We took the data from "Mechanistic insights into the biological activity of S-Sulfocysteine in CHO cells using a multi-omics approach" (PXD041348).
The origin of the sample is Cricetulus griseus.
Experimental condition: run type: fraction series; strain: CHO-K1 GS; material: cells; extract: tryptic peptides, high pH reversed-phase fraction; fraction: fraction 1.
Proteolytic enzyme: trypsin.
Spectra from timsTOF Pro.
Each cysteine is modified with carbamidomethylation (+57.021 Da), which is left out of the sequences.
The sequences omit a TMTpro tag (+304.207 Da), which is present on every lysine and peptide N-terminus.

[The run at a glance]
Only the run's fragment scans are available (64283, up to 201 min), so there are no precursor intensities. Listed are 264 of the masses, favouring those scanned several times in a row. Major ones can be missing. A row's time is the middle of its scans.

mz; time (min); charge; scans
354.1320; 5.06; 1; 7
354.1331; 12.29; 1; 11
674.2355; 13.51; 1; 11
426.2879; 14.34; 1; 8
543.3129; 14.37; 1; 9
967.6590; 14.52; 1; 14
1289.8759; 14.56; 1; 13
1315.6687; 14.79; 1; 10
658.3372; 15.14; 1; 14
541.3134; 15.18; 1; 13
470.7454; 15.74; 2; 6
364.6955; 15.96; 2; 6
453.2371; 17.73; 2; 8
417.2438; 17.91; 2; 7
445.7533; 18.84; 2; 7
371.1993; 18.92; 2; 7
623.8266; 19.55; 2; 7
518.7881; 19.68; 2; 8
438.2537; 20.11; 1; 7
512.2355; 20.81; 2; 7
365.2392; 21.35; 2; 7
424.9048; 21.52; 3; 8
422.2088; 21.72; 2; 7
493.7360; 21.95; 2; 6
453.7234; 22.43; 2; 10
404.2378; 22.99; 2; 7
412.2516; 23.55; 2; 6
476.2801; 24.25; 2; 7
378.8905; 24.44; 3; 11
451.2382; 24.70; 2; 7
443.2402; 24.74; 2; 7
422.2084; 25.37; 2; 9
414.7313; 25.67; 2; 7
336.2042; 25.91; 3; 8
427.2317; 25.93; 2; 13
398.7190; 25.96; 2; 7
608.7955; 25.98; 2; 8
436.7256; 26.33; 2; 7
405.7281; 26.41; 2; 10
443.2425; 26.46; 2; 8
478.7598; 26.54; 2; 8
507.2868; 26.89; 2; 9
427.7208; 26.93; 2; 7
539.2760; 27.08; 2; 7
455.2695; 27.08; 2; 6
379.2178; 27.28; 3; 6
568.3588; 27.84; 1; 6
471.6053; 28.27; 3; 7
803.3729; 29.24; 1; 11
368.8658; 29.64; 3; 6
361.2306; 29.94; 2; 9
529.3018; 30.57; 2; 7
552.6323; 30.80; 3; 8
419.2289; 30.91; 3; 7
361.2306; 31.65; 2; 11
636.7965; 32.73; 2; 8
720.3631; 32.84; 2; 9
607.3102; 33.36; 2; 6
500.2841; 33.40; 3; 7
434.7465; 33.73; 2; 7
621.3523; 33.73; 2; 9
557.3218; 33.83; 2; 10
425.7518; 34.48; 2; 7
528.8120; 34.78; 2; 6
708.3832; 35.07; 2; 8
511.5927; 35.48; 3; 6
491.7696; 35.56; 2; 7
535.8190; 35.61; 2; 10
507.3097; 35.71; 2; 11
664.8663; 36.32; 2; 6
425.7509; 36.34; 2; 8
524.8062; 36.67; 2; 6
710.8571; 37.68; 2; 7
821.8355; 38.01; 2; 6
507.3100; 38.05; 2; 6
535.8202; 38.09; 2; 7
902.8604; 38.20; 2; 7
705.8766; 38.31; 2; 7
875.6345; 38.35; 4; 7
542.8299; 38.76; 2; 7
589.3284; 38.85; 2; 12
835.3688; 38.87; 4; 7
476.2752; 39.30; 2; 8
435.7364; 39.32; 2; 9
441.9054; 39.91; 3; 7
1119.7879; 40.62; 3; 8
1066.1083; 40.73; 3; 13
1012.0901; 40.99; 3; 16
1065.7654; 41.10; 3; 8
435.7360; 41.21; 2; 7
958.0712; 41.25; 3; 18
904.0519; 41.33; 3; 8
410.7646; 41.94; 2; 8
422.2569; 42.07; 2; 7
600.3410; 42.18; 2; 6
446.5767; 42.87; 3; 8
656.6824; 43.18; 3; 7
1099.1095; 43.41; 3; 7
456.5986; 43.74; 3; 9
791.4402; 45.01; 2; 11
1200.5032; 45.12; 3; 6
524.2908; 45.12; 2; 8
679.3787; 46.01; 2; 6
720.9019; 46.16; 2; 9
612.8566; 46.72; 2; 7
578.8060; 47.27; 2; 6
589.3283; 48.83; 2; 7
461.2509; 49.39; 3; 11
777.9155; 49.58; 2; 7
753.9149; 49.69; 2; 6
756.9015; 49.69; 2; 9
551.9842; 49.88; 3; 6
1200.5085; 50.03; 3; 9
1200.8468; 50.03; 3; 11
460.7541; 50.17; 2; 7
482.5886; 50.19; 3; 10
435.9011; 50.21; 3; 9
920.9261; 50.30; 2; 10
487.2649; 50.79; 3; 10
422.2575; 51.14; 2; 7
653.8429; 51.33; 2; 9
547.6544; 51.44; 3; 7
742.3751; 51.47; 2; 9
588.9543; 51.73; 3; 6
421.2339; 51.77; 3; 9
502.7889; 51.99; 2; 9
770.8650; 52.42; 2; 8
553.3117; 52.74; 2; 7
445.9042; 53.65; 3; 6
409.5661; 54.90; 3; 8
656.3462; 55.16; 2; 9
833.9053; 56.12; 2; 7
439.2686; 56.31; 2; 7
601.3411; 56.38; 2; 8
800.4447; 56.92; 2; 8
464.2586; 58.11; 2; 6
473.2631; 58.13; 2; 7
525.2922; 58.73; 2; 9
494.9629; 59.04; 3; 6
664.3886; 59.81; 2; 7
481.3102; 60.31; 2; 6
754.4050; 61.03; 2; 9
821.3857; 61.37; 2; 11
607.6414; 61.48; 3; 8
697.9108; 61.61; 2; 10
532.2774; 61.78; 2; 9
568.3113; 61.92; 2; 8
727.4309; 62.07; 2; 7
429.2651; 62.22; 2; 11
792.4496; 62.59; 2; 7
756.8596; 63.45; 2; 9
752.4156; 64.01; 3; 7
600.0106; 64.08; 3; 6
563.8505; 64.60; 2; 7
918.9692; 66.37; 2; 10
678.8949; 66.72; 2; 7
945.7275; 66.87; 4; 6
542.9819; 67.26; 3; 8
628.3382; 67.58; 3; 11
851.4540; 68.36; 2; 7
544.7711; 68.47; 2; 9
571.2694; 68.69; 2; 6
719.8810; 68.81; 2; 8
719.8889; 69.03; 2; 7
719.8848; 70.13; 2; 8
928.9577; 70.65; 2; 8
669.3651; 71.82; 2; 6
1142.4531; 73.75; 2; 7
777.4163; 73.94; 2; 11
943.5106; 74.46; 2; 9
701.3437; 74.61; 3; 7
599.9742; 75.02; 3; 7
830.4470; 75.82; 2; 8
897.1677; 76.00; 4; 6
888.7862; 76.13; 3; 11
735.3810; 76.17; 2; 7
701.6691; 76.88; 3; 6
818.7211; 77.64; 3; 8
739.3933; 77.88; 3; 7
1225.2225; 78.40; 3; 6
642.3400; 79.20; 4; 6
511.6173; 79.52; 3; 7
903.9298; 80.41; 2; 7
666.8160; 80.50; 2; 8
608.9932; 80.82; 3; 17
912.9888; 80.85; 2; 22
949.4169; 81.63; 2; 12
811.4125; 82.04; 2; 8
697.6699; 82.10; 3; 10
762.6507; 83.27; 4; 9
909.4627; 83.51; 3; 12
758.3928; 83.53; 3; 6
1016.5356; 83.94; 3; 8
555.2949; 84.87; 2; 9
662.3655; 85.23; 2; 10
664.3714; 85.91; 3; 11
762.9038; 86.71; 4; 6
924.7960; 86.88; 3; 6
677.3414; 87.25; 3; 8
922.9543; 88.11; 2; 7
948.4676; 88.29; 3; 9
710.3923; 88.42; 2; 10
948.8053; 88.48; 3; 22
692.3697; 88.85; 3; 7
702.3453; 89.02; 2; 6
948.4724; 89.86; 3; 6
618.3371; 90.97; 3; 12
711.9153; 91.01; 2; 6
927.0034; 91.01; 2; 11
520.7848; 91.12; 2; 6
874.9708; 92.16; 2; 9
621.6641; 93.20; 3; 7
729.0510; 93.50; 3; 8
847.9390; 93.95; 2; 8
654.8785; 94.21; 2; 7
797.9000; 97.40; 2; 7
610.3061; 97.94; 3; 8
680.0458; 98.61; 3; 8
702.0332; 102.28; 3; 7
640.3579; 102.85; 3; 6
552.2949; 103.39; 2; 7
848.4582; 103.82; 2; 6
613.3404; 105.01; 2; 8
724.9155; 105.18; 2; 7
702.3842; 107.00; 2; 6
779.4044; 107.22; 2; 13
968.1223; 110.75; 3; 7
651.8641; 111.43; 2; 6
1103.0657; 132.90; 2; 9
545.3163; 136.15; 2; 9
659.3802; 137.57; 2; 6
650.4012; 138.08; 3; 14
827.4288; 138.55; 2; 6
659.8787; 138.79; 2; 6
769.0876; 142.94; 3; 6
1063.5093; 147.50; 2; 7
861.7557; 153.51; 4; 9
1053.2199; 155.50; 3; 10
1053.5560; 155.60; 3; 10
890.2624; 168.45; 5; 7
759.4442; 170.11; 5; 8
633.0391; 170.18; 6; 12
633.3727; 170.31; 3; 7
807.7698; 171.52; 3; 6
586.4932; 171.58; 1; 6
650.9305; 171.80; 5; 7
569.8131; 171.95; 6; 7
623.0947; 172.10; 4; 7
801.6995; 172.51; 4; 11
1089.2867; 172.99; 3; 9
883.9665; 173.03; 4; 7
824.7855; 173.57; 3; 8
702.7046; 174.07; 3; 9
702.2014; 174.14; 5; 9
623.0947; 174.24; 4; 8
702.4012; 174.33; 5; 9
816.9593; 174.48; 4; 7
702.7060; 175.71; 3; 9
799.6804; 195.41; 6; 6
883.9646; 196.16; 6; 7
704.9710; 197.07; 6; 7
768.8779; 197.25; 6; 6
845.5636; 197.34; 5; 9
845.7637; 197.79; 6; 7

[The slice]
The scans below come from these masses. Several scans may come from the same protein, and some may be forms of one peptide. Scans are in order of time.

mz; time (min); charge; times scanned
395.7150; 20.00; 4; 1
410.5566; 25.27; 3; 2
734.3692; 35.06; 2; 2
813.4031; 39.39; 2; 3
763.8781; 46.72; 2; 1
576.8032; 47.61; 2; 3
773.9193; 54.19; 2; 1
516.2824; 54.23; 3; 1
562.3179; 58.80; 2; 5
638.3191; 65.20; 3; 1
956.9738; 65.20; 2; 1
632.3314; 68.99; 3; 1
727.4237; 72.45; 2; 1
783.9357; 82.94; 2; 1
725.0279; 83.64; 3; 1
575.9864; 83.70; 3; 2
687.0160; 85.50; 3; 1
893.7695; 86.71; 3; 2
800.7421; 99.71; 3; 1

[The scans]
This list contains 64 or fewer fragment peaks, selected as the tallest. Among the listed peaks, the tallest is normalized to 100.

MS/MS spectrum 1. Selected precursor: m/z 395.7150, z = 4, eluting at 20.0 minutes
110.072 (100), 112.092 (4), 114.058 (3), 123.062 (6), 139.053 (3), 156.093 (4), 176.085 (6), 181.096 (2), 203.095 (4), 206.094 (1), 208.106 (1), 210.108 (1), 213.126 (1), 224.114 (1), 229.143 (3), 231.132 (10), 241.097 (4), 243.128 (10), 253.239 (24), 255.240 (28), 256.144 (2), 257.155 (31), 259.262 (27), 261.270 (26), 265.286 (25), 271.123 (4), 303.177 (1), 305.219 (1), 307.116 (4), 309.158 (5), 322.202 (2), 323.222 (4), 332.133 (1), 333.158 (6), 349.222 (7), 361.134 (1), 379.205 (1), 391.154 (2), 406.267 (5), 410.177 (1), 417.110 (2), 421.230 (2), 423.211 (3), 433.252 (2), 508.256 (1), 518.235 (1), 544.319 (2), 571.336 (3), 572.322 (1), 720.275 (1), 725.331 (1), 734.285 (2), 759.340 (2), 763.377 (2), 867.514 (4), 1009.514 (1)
Hits: no peptide assigned

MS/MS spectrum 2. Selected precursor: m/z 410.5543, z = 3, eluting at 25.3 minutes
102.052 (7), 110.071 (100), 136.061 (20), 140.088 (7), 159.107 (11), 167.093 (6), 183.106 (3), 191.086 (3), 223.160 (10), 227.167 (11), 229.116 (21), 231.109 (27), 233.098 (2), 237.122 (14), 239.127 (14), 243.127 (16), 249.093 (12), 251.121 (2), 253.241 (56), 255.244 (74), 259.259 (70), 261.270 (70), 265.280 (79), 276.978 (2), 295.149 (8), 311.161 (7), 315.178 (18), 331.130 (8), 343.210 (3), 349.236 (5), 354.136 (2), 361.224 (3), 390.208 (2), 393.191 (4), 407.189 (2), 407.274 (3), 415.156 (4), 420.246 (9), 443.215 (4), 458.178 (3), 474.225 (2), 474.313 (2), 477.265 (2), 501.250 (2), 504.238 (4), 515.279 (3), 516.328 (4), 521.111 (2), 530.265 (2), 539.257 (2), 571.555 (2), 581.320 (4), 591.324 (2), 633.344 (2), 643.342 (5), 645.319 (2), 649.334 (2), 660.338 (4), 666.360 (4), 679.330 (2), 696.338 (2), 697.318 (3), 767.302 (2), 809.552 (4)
Hits: unassigned

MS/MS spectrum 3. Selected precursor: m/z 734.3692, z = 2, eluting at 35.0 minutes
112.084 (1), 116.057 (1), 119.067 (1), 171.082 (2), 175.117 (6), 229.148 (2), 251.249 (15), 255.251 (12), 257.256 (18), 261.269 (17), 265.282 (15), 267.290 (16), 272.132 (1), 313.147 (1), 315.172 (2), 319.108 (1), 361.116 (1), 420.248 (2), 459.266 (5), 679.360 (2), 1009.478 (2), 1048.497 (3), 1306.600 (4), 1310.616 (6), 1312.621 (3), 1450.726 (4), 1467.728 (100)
Hits:
1) DSTASQDVANR	80%
Identified fragments:
175.12 → y1
272.13 → y2-NH3
420.25 → b1
459.27 → y4
679.36 → b4
1009.48 → b7
1048.50 → y10
1467.73 → p

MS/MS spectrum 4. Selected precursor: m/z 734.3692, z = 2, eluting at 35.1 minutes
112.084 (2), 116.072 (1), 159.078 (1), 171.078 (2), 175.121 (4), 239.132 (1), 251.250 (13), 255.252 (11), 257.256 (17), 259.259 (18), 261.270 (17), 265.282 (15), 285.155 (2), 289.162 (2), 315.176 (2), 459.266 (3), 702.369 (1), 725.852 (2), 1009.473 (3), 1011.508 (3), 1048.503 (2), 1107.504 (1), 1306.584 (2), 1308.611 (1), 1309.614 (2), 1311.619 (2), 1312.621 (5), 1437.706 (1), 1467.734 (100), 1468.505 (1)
Hits:
1) DSTASQDVANR	80%
Identified fragments:
175.12 → y1
289.16 → y2
459.27 → y4
725.85 → p-NH3++
1009.47 → b7
1048.50 → y10
1467.73 → p

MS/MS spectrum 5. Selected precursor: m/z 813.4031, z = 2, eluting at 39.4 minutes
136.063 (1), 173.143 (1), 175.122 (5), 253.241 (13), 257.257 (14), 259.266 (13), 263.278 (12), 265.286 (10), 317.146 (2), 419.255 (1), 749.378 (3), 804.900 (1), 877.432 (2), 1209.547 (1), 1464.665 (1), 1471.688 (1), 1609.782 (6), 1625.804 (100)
Hits:
1) NQTNDSASLSER	90%
Identified fragments:
175.12 → y1
419.26 → b1
749.38 → y7
804.90 → p-NH3++
877.43 → b5
1625.80 → p

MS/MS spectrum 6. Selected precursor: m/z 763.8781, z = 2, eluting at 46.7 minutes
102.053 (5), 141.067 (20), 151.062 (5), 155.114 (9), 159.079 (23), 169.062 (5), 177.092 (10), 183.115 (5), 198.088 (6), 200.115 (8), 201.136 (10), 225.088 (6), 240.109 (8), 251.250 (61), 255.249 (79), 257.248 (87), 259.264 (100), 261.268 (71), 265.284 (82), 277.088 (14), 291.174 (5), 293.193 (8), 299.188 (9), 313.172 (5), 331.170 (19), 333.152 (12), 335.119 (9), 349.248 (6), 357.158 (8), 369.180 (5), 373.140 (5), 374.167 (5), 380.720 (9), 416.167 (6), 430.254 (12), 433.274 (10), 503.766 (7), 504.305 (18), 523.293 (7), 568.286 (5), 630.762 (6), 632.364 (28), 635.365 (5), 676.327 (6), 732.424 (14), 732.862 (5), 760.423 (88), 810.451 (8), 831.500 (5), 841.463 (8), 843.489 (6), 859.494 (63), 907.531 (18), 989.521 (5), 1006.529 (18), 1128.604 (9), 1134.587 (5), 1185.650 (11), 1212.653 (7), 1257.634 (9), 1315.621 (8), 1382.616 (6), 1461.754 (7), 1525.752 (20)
Hits:
1) QAQQVM(+15.99)EGTGAS	98%
Identified fragments:
102.05 → imm. E
159.08 → y2-H2O
374.17 → y5-H2O
433.27 → b1
504.31 → b2
632.36 → b3
760.42 → b4
831.50 → a5
859.49 → b5
1006.53 → b6

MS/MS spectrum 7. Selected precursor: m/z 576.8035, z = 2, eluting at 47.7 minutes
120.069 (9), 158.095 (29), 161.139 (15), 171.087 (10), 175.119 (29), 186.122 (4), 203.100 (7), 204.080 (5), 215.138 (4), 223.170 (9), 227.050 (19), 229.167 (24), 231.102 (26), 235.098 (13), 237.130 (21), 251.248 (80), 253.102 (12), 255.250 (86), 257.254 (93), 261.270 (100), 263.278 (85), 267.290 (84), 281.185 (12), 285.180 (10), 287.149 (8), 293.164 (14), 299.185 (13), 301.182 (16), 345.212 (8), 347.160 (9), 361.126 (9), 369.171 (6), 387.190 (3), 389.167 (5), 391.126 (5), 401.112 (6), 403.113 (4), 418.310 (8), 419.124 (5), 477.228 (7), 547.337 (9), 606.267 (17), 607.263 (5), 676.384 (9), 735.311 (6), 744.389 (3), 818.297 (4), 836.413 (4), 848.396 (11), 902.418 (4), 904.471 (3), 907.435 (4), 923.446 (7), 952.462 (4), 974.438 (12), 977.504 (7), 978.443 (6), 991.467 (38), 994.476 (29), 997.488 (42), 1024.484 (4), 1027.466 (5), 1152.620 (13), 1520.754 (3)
Hits:
1) IEECAAR	90%
Identified fragments:
158.10 → y1-NH3
175.12 → y1
299.19 → y3-H2O
477.23 → y4
547.34 → b2
606.27 → y5
676.38 → b3
735.31 → y6
836.41 → b4

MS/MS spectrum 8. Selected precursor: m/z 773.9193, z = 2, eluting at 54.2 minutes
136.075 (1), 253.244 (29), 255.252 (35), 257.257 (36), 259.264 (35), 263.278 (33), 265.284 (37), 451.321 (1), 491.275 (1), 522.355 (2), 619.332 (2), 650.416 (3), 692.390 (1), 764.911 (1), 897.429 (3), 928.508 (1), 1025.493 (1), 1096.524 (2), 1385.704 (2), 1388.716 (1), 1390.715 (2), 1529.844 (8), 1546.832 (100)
Hits:
1) GEQYDQAK	90%
Identified fragments:
136.08 → imm. Y
451.32 → y1
491.28 → b2
522.36 → y2
619.33 → b3
650.42 → y3
764.91 → p-H2O++
897.43 → b5
928.51 → y5
1025.49 → b6
1096.52 → b7
1546.83 → p

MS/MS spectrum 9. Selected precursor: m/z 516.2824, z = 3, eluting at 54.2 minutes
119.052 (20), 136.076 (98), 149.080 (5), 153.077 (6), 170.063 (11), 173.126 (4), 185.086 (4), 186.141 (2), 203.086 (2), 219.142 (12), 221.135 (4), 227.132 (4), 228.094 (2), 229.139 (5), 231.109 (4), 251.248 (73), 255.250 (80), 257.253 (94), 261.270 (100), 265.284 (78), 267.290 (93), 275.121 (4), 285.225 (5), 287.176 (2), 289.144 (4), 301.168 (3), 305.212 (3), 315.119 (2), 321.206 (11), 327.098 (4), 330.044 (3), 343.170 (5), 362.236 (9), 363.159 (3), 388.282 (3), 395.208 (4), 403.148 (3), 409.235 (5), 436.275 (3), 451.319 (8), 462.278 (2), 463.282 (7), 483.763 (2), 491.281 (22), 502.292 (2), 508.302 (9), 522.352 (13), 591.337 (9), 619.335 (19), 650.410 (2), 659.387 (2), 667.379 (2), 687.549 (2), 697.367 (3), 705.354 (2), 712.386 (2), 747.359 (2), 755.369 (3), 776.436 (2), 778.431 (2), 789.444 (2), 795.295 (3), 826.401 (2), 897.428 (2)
The same neutral mass as scan 8, at another charge and at about the same time. Recurring here: scan 8's b2, b3, b5, y1, y2 and y3.
Hits:
1) GEQYDQAK	99%
Identified fragments:
136.08 → imm. Y
305.21 → cleaved tag
362.24 → b1
451.32 → y1
463.28 → a2
491.28 → b2
522.35 → y2
591.34 → a3
619.34 → b3
650.41 → y3
897.43 → b5

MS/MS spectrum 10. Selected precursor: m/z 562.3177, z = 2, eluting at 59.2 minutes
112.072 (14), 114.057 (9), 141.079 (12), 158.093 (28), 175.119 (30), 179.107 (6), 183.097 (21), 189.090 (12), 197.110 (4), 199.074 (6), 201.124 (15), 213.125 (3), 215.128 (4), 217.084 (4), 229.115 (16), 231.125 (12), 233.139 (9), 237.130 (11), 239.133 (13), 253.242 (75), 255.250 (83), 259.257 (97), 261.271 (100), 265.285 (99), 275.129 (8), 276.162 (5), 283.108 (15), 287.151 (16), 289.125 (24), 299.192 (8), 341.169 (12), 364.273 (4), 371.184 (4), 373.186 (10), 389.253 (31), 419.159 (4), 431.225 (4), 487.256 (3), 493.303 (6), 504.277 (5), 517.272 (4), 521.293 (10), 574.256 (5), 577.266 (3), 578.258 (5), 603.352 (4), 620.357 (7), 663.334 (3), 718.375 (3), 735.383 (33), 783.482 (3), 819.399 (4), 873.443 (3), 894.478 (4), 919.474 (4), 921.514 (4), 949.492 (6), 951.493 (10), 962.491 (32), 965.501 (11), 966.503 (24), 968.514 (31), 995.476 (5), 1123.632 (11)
Hits:
1) SEVDLTR	98%
Identified fragments:
158.09 → y1-NH3
175.12 → y1
276.16 → y2
389.25 → y3
487.26 → y4-NH3
493.30 → a2
504.28 → y4
521.29 → b2
603.35 → y5
620.36 → b3
735.38 → b4
1123.63 → p

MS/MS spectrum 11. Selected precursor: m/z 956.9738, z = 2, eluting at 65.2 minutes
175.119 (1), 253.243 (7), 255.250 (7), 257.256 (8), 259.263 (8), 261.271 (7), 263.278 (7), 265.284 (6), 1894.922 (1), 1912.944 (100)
Hits:
1) DDLASETSSTPGTATR	60%
Identified fragments:
175.12 → y1
1912.94 → p

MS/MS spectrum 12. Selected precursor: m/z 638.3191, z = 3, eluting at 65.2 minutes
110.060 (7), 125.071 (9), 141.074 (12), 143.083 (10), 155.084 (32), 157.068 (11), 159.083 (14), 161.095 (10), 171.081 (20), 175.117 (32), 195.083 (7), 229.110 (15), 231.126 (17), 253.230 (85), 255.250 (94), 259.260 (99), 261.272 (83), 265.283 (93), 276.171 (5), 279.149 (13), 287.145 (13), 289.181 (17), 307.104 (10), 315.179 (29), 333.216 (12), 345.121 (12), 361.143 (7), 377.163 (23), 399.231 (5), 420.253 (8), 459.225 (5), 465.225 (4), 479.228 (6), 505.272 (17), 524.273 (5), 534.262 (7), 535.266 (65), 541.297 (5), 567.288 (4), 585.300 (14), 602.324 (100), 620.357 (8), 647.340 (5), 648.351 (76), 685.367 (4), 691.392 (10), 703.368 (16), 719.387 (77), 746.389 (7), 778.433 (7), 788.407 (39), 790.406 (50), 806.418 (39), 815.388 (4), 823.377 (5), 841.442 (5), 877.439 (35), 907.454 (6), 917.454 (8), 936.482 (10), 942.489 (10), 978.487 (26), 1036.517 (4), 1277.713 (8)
Hits:
1) DDLASETSSTPGTATR	99%
Identified fragments:
175.12 → y1
276.17 → y2
377.16 → internal TSST
505.27 → y5
535.27 → b2
585.30 → y6-NH3
602.32 → y6
620.36 → a3
648.35 → b3
685.37 → y7-H2O
691.39 → a4
703.37 → y7
719.39 → b4
788.41 → b5-H2O
790.41 → y8
806.42 → b5
877.44 → y9
917.45 → b6-H2O
978.49 → y10
1036.52 → b7

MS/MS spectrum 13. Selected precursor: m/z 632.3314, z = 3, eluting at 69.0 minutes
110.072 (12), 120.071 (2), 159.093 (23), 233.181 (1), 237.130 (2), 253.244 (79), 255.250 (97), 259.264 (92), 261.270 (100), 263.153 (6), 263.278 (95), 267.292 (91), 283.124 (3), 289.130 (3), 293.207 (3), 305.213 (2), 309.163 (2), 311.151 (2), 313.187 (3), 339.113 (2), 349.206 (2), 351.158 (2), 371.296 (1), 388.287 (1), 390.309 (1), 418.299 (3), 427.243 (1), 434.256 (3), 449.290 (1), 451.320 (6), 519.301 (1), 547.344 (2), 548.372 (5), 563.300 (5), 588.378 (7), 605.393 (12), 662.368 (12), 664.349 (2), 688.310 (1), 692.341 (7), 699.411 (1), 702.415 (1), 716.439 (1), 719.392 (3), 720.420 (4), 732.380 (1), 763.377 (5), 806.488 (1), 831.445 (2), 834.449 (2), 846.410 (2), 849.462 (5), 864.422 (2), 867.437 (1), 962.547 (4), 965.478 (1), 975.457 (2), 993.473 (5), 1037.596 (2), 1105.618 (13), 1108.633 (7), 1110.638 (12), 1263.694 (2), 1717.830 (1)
Hits:
1) EEEATEWQHK	90%
Identified fragments:
110.07 → imm. H
159.09 → imm. W
305.21 → cleaved tag
434.26 → b1
451.32 → y1
563.30 → b2
588.38 → y2
664.35 → a3
692.34 → b3
699.41 → y3-NH3
716.44 → y3
763.38 → b4
846.41 → b5-H2O
864.42 → b5
965.48 → a6
975.46 → b6-H2O
993.47 → b6

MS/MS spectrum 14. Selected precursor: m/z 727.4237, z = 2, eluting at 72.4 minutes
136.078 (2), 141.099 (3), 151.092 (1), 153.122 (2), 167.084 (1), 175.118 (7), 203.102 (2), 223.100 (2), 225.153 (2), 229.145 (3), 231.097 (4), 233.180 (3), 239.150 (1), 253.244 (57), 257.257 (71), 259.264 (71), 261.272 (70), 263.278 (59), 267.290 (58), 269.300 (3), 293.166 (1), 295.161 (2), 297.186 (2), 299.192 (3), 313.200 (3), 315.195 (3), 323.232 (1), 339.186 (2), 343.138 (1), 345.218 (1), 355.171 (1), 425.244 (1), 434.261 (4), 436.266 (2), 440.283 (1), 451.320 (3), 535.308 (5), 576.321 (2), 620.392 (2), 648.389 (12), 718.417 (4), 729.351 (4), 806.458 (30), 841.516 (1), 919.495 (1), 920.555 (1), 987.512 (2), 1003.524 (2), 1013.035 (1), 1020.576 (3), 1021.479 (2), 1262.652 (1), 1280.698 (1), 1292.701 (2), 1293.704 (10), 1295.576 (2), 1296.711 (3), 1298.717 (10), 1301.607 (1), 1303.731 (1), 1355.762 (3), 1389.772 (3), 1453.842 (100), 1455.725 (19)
Hits:
1) ETIPEEK	80%
Identified fragments:
434.26 → b1
451.32 → y1
535.31 → b2
620.39 → a3
648.39 → b3
718.42 → p-H2O++
806.46 → y4
1003.52 → b6
1020.58 → y6
1453.84 → p

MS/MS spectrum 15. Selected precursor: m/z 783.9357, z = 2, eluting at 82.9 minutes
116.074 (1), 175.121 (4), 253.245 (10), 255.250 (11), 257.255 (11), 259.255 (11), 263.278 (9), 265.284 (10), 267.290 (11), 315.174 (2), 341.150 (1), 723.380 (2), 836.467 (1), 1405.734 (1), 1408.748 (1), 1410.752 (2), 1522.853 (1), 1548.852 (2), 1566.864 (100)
Hits:
1) TTSELQSEVIR	90%
Identified fragments:
175.12 → y1
723.38 → b4
836.47 → b5
1566.86 → p

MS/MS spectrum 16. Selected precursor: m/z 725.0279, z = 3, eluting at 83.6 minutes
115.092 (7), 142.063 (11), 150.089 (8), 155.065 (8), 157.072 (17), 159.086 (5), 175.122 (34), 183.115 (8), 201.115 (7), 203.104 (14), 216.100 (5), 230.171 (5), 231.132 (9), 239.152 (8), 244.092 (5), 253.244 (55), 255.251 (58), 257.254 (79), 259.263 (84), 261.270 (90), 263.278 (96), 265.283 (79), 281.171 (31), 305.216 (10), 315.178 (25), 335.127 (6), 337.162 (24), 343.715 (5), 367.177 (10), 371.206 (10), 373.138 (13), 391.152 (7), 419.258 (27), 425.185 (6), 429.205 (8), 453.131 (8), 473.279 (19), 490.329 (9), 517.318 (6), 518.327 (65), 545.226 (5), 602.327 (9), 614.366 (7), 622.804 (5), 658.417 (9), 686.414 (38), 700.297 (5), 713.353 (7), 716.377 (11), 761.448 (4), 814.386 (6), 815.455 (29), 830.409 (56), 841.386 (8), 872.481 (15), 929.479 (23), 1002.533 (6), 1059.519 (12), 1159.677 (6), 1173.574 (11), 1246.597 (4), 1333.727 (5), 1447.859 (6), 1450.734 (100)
Hits:
1) NVPAEGENEVNNELANR	99%
Identified fragments:
175.12 → y1
305.22 → cleaved tag
373.14 → internal ENE
419.26 → b1
473.28 → y4
490.33 → a2
518.33 → b2
602.33 → y5
658.42 → a4
686.41 → b4
716.38 → y6
815.46 → b5
830.41 → y7
872.48 → b6
929.48 → y8

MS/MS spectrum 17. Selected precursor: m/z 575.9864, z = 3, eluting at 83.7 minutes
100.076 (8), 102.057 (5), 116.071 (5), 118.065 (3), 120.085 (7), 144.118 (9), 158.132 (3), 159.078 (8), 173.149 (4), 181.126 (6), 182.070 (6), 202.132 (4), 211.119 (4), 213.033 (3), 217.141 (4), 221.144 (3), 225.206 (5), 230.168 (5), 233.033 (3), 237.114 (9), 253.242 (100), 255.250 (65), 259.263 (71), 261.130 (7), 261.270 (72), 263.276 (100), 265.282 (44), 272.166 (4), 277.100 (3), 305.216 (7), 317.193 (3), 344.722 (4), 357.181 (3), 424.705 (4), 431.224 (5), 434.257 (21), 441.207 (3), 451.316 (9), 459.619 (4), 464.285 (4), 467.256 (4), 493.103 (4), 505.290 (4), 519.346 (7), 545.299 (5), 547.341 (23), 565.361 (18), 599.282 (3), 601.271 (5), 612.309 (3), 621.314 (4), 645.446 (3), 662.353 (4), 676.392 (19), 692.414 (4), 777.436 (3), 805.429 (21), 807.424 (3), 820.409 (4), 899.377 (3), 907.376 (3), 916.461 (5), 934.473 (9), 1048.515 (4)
Hits:
1) ELEEENLNK	99%
Identified fragments:
305.22 → cleaved tag
434.26 → b1
451.32 → y1
519.35 → a2
547.34 → b2
565.36 → y2
676.39 → b3
777.44 → a4
805.43 → b4
916.46 → b5-H2O
934.47 → b5
1048.52 → b6

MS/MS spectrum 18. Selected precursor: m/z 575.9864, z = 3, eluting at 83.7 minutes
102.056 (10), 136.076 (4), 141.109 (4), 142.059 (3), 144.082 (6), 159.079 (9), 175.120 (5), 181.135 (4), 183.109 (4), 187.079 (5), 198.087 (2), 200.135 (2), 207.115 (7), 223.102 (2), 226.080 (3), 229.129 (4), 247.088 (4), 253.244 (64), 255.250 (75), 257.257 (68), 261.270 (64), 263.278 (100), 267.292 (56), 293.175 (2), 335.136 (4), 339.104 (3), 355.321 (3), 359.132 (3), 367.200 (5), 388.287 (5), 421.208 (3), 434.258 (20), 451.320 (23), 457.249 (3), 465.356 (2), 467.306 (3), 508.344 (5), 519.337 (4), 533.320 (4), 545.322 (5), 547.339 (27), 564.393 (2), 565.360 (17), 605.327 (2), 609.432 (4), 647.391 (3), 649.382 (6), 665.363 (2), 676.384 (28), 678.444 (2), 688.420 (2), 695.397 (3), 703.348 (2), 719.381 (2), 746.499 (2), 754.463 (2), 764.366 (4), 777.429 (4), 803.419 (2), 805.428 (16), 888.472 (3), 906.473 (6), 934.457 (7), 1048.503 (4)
The same precursor as scan 17 and at about the same time. The peaks in common include that scan's b1, b2, b3, b4, b5, b6, y1 and y2.
Hits:
1) ELEEENLNK	99%
Identified fragments:
102.06 → imm. E
434.26 → b1
451.32 → y1
519.34 → a2
547.34 → b2
565.36 → y2
676.38 → b3
678.44 → y3
777.43 → a4
805.43 → b4
906.47 → a5
934.46 → b5
1048.50 → b6

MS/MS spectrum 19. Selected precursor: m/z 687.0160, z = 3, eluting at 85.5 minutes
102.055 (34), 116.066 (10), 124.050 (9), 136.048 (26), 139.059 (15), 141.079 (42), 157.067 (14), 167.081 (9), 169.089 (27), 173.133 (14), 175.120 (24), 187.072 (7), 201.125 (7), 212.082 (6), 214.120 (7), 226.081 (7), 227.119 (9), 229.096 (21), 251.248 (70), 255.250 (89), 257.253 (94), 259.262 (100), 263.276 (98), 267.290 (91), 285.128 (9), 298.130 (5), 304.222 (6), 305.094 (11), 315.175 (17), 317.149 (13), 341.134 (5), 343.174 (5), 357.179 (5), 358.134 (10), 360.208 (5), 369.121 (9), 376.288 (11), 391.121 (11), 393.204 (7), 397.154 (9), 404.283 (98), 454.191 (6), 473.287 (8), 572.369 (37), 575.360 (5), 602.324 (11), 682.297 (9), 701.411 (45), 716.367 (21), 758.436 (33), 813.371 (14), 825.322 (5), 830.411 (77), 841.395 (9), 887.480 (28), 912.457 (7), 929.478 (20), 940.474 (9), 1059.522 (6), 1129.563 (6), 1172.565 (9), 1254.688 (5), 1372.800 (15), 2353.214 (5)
Relative to scan 16, the neutral mass is about 114.04 Da lighter. Shared peaks include that scan's y1, y4, y5, y6, y7 and y8. Shifted by that mass: that scan's b2 to 404.28 (b1 here), b4 to 572.37 (b3 here), b5 to 701.41 (b4 here), b6 to 758.44 (b5 here).
Hits:
1) VPAEGENEVNNELANR	99%
Identified fragments:
102.06 → imm. E
175.12 → y1
343.17 → y3-NH3
357.18 → internal NEL
358.13 → internal NNE
376.29 → a1
404.28 → b1
473.29 → y4
572.37 → b3
602.32 → y5
701.41 → b4
716.37 → y6
758.44 → b5
830.41 → y7
887.48 → b6
912.46 → y8-NH3
929.48 → y8
1172.57 → y10

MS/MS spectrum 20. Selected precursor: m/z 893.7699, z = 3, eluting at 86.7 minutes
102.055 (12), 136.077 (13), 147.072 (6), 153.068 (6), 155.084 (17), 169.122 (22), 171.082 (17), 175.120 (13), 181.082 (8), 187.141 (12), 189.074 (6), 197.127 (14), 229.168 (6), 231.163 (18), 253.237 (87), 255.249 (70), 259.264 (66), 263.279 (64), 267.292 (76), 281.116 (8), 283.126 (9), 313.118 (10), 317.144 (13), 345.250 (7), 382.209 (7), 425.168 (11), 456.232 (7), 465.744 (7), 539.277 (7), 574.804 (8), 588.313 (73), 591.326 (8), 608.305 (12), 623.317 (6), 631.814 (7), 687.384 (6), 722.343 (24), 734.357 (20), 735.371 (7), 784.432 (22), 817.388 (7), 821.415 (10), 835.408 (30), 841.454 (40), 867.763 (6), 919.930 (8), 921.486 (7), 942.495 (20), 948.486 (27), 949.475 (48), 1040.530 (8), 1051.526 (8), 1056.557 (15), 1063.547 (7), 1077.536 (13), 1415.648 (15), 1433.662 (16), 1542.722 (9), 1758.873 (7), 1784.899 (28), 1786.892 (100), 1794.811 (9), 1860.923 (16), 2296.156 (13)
Hits:
1) GNEETLEADCTVNTGPVPGSTAR	99%
Identified fragments:
102.06 → imm. E
175.12 → y1
317.14 → internal GSTA
588.31 → y6
687.38 → y7
734.36 → b4
784.43 → y8
817.39 → b5-H2O
835.41 → b5
841.45 → y9
942.50 → y10
948.49 → b6
1056.56 → y11
1077.54 → b7

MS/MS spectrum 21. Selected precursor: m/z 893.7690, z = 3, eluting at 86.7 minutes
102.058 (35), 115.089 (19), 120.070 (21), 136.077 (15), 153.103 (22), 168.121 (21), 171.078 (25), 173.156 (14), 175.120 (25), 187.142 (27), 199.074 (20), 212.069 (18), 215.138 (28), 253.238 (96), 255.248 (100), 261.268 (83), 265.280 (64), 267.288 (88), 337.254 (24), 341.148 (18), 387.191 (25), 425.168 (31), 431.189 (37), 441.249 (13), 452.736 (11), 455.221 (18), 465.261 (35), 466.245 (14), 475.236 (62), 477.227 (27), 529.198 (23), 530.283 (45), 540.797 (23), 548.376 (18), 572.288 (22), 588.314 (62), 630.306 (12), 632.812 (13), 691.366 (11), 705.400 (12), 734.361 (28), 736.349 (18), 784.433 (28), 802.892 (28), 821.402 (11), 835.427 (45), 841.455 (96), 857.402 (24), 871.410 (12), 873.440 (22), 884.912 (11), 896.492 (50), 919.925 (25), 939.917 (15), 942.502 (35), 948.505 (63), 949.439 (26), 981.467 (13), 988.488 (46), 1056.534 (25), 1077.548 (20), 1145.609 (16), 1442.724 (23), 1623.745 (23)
The same precursor as scan 20 and at about the same time. The peaks in common include that scan's b6, b7, y1, y6, y8, y9, y10 and y11.
Hits:
1) GNEETLEADCTVNTGPVPGSTAR	90%
Identified fragments:
175.12 → y1
588.31 → y6
734.36 → b4
784.43 → y8
835.43 → b5
841.46 → y9
857.40 → y17-H2O++
942.50 → y10
948.51 → b6
1056.53 → y11
1077.55 → b7
1623.75 → b12

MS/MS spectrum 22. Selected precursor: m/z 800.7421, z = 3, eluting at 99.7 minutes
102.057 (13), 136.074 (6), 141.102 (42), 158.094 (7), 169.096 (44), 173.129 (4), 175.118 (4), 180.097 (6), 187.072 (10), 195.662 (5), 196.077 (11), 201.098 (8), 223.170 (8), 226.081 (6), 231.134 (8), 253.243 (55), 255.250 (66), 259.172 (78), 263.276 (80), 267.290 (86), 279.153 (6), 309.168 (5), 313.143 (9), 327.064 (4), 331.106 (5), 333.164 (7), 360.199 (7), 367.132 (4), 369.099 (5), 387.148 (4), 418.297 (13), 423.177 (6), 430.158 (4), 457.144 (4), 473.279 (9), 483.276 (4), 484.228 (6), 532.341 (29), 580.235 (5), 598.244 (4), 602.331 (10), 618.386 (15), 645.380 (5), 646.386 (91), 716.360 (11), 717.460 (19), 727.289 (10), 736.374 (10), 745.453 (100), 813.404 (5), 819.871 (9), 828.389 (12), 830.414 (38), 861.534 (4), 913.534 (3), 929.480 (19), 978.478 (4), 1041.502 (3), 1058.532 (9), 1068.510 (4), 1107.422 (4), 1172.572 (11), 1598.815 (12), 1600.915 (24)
Against scan 16, the neutral mass is about 227.14 Da heavier. Shared peaks include that scan's y1, y4, y5, y6, y7 and y8. Shifted by that mass: scan 16's b1 to 646.39 (b3 here), b2 to 745.45 (b4 here).
Hits:
1) INNVPAEGENEVNNELANR	99%
Identified fragments:
158.09 → y1-NH3
175.12 → y1
360.20 → y3
387.15 → internal AEGE
418.30 → b1
430.16 → internal EGEN
473.28 → y4
532.34 → b2
598.24 → internal PAEGEN
602.33 → y5
618.39 → a3
646.39 → b3
716.36 → y6
717.46 → a4
745.45 → b4
819.87 → y15-NH3++
828.39 → y15++
830.41 → y7
913.53 → b6
929.48 → y8
1041.50 → y9-NH3
1058.53 → y9
1172.57 → y10

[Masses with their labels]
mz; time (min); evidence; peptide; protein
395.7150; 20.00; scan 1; unlabelled; -
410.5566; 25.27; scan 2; unlabelled; -
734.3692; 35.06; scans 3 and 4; DSTASQDVANR (uncertain); Prkca, if the peptide is right
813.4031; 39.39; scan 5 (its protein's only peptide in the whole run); NQTNDSASLSER; Pus7l (rests on one peptide)
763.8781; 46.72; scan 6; QAQQVM(+15.99)EGTGAS; CCR4-NOT transcription complex subunit 1 isoform 1 (A0A061I9G1)
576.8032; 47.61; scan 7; IEECAAR; Mmut
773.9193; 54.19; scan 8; GEQYDQAK; CCR4-NOT transcription complex subunit 1 isoform 1 (A0A061I9G1)
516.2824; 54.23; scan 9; GEQYDQAK; CCR4-NOT transcription complex subunit 1 isoform 1 (A0A061I9G1)
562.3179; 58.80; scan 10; SEVDLTR; Gmpr2
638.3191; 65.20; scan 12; DDLASETSSTPGTATR; Rsl1d1
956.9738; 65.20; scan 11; DDLASETSSTPGTATR (uncertain); Rsl1d1, if the peptide is right
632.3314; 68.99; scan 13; EEEATEWQHK; Radixin (A0A061I5M2)
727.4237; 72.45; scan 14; ETIPEEK (uncertain); Vps13a, if the peptide is right
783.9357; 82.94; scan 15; TTSELQSEVIR; Vps13a
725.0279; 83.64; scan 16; NVPAEGENEVNNELANR; CYFIP-related Rac1 interactor B isoform X1 (A0A9J7K1S0)
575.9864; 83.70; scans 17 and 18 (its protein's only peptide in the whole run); ELEEENLNK; Stau1 (rests on one peptide)
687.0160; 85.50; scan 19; VPAEGENEVNNELANR; CYFIP-related Rac1 interactor B isoform X1 (A0A9J7K1S0)
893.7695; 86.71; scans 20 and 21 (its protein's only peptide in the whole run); GNEETLEADCTVNTGPVPGSTAR; Polr2m (rests on one peptide)
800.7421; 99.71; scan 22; INNVPAEGENEVNNELANR; CYFIP-related Rac1 interactor B isoform X1 (A0A9J7K1S0)

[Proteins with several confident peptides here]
- Scans 6, 8 and 9: 2 peptides of CCR4-NOT transcription complex subunit 1 isoform 1 (H671_3g9300, A0A061I9G1). These scans cover residues 549-556 and 2412-2423 of its 2423 residues.
- Scans 16, 19 and 22: 3 peptides of CYFIP-related Rac1 interactor B isoform X1 (LOC103162975, A0A9J7K1S0). These scans cover residues 254-272 of its 410 residues.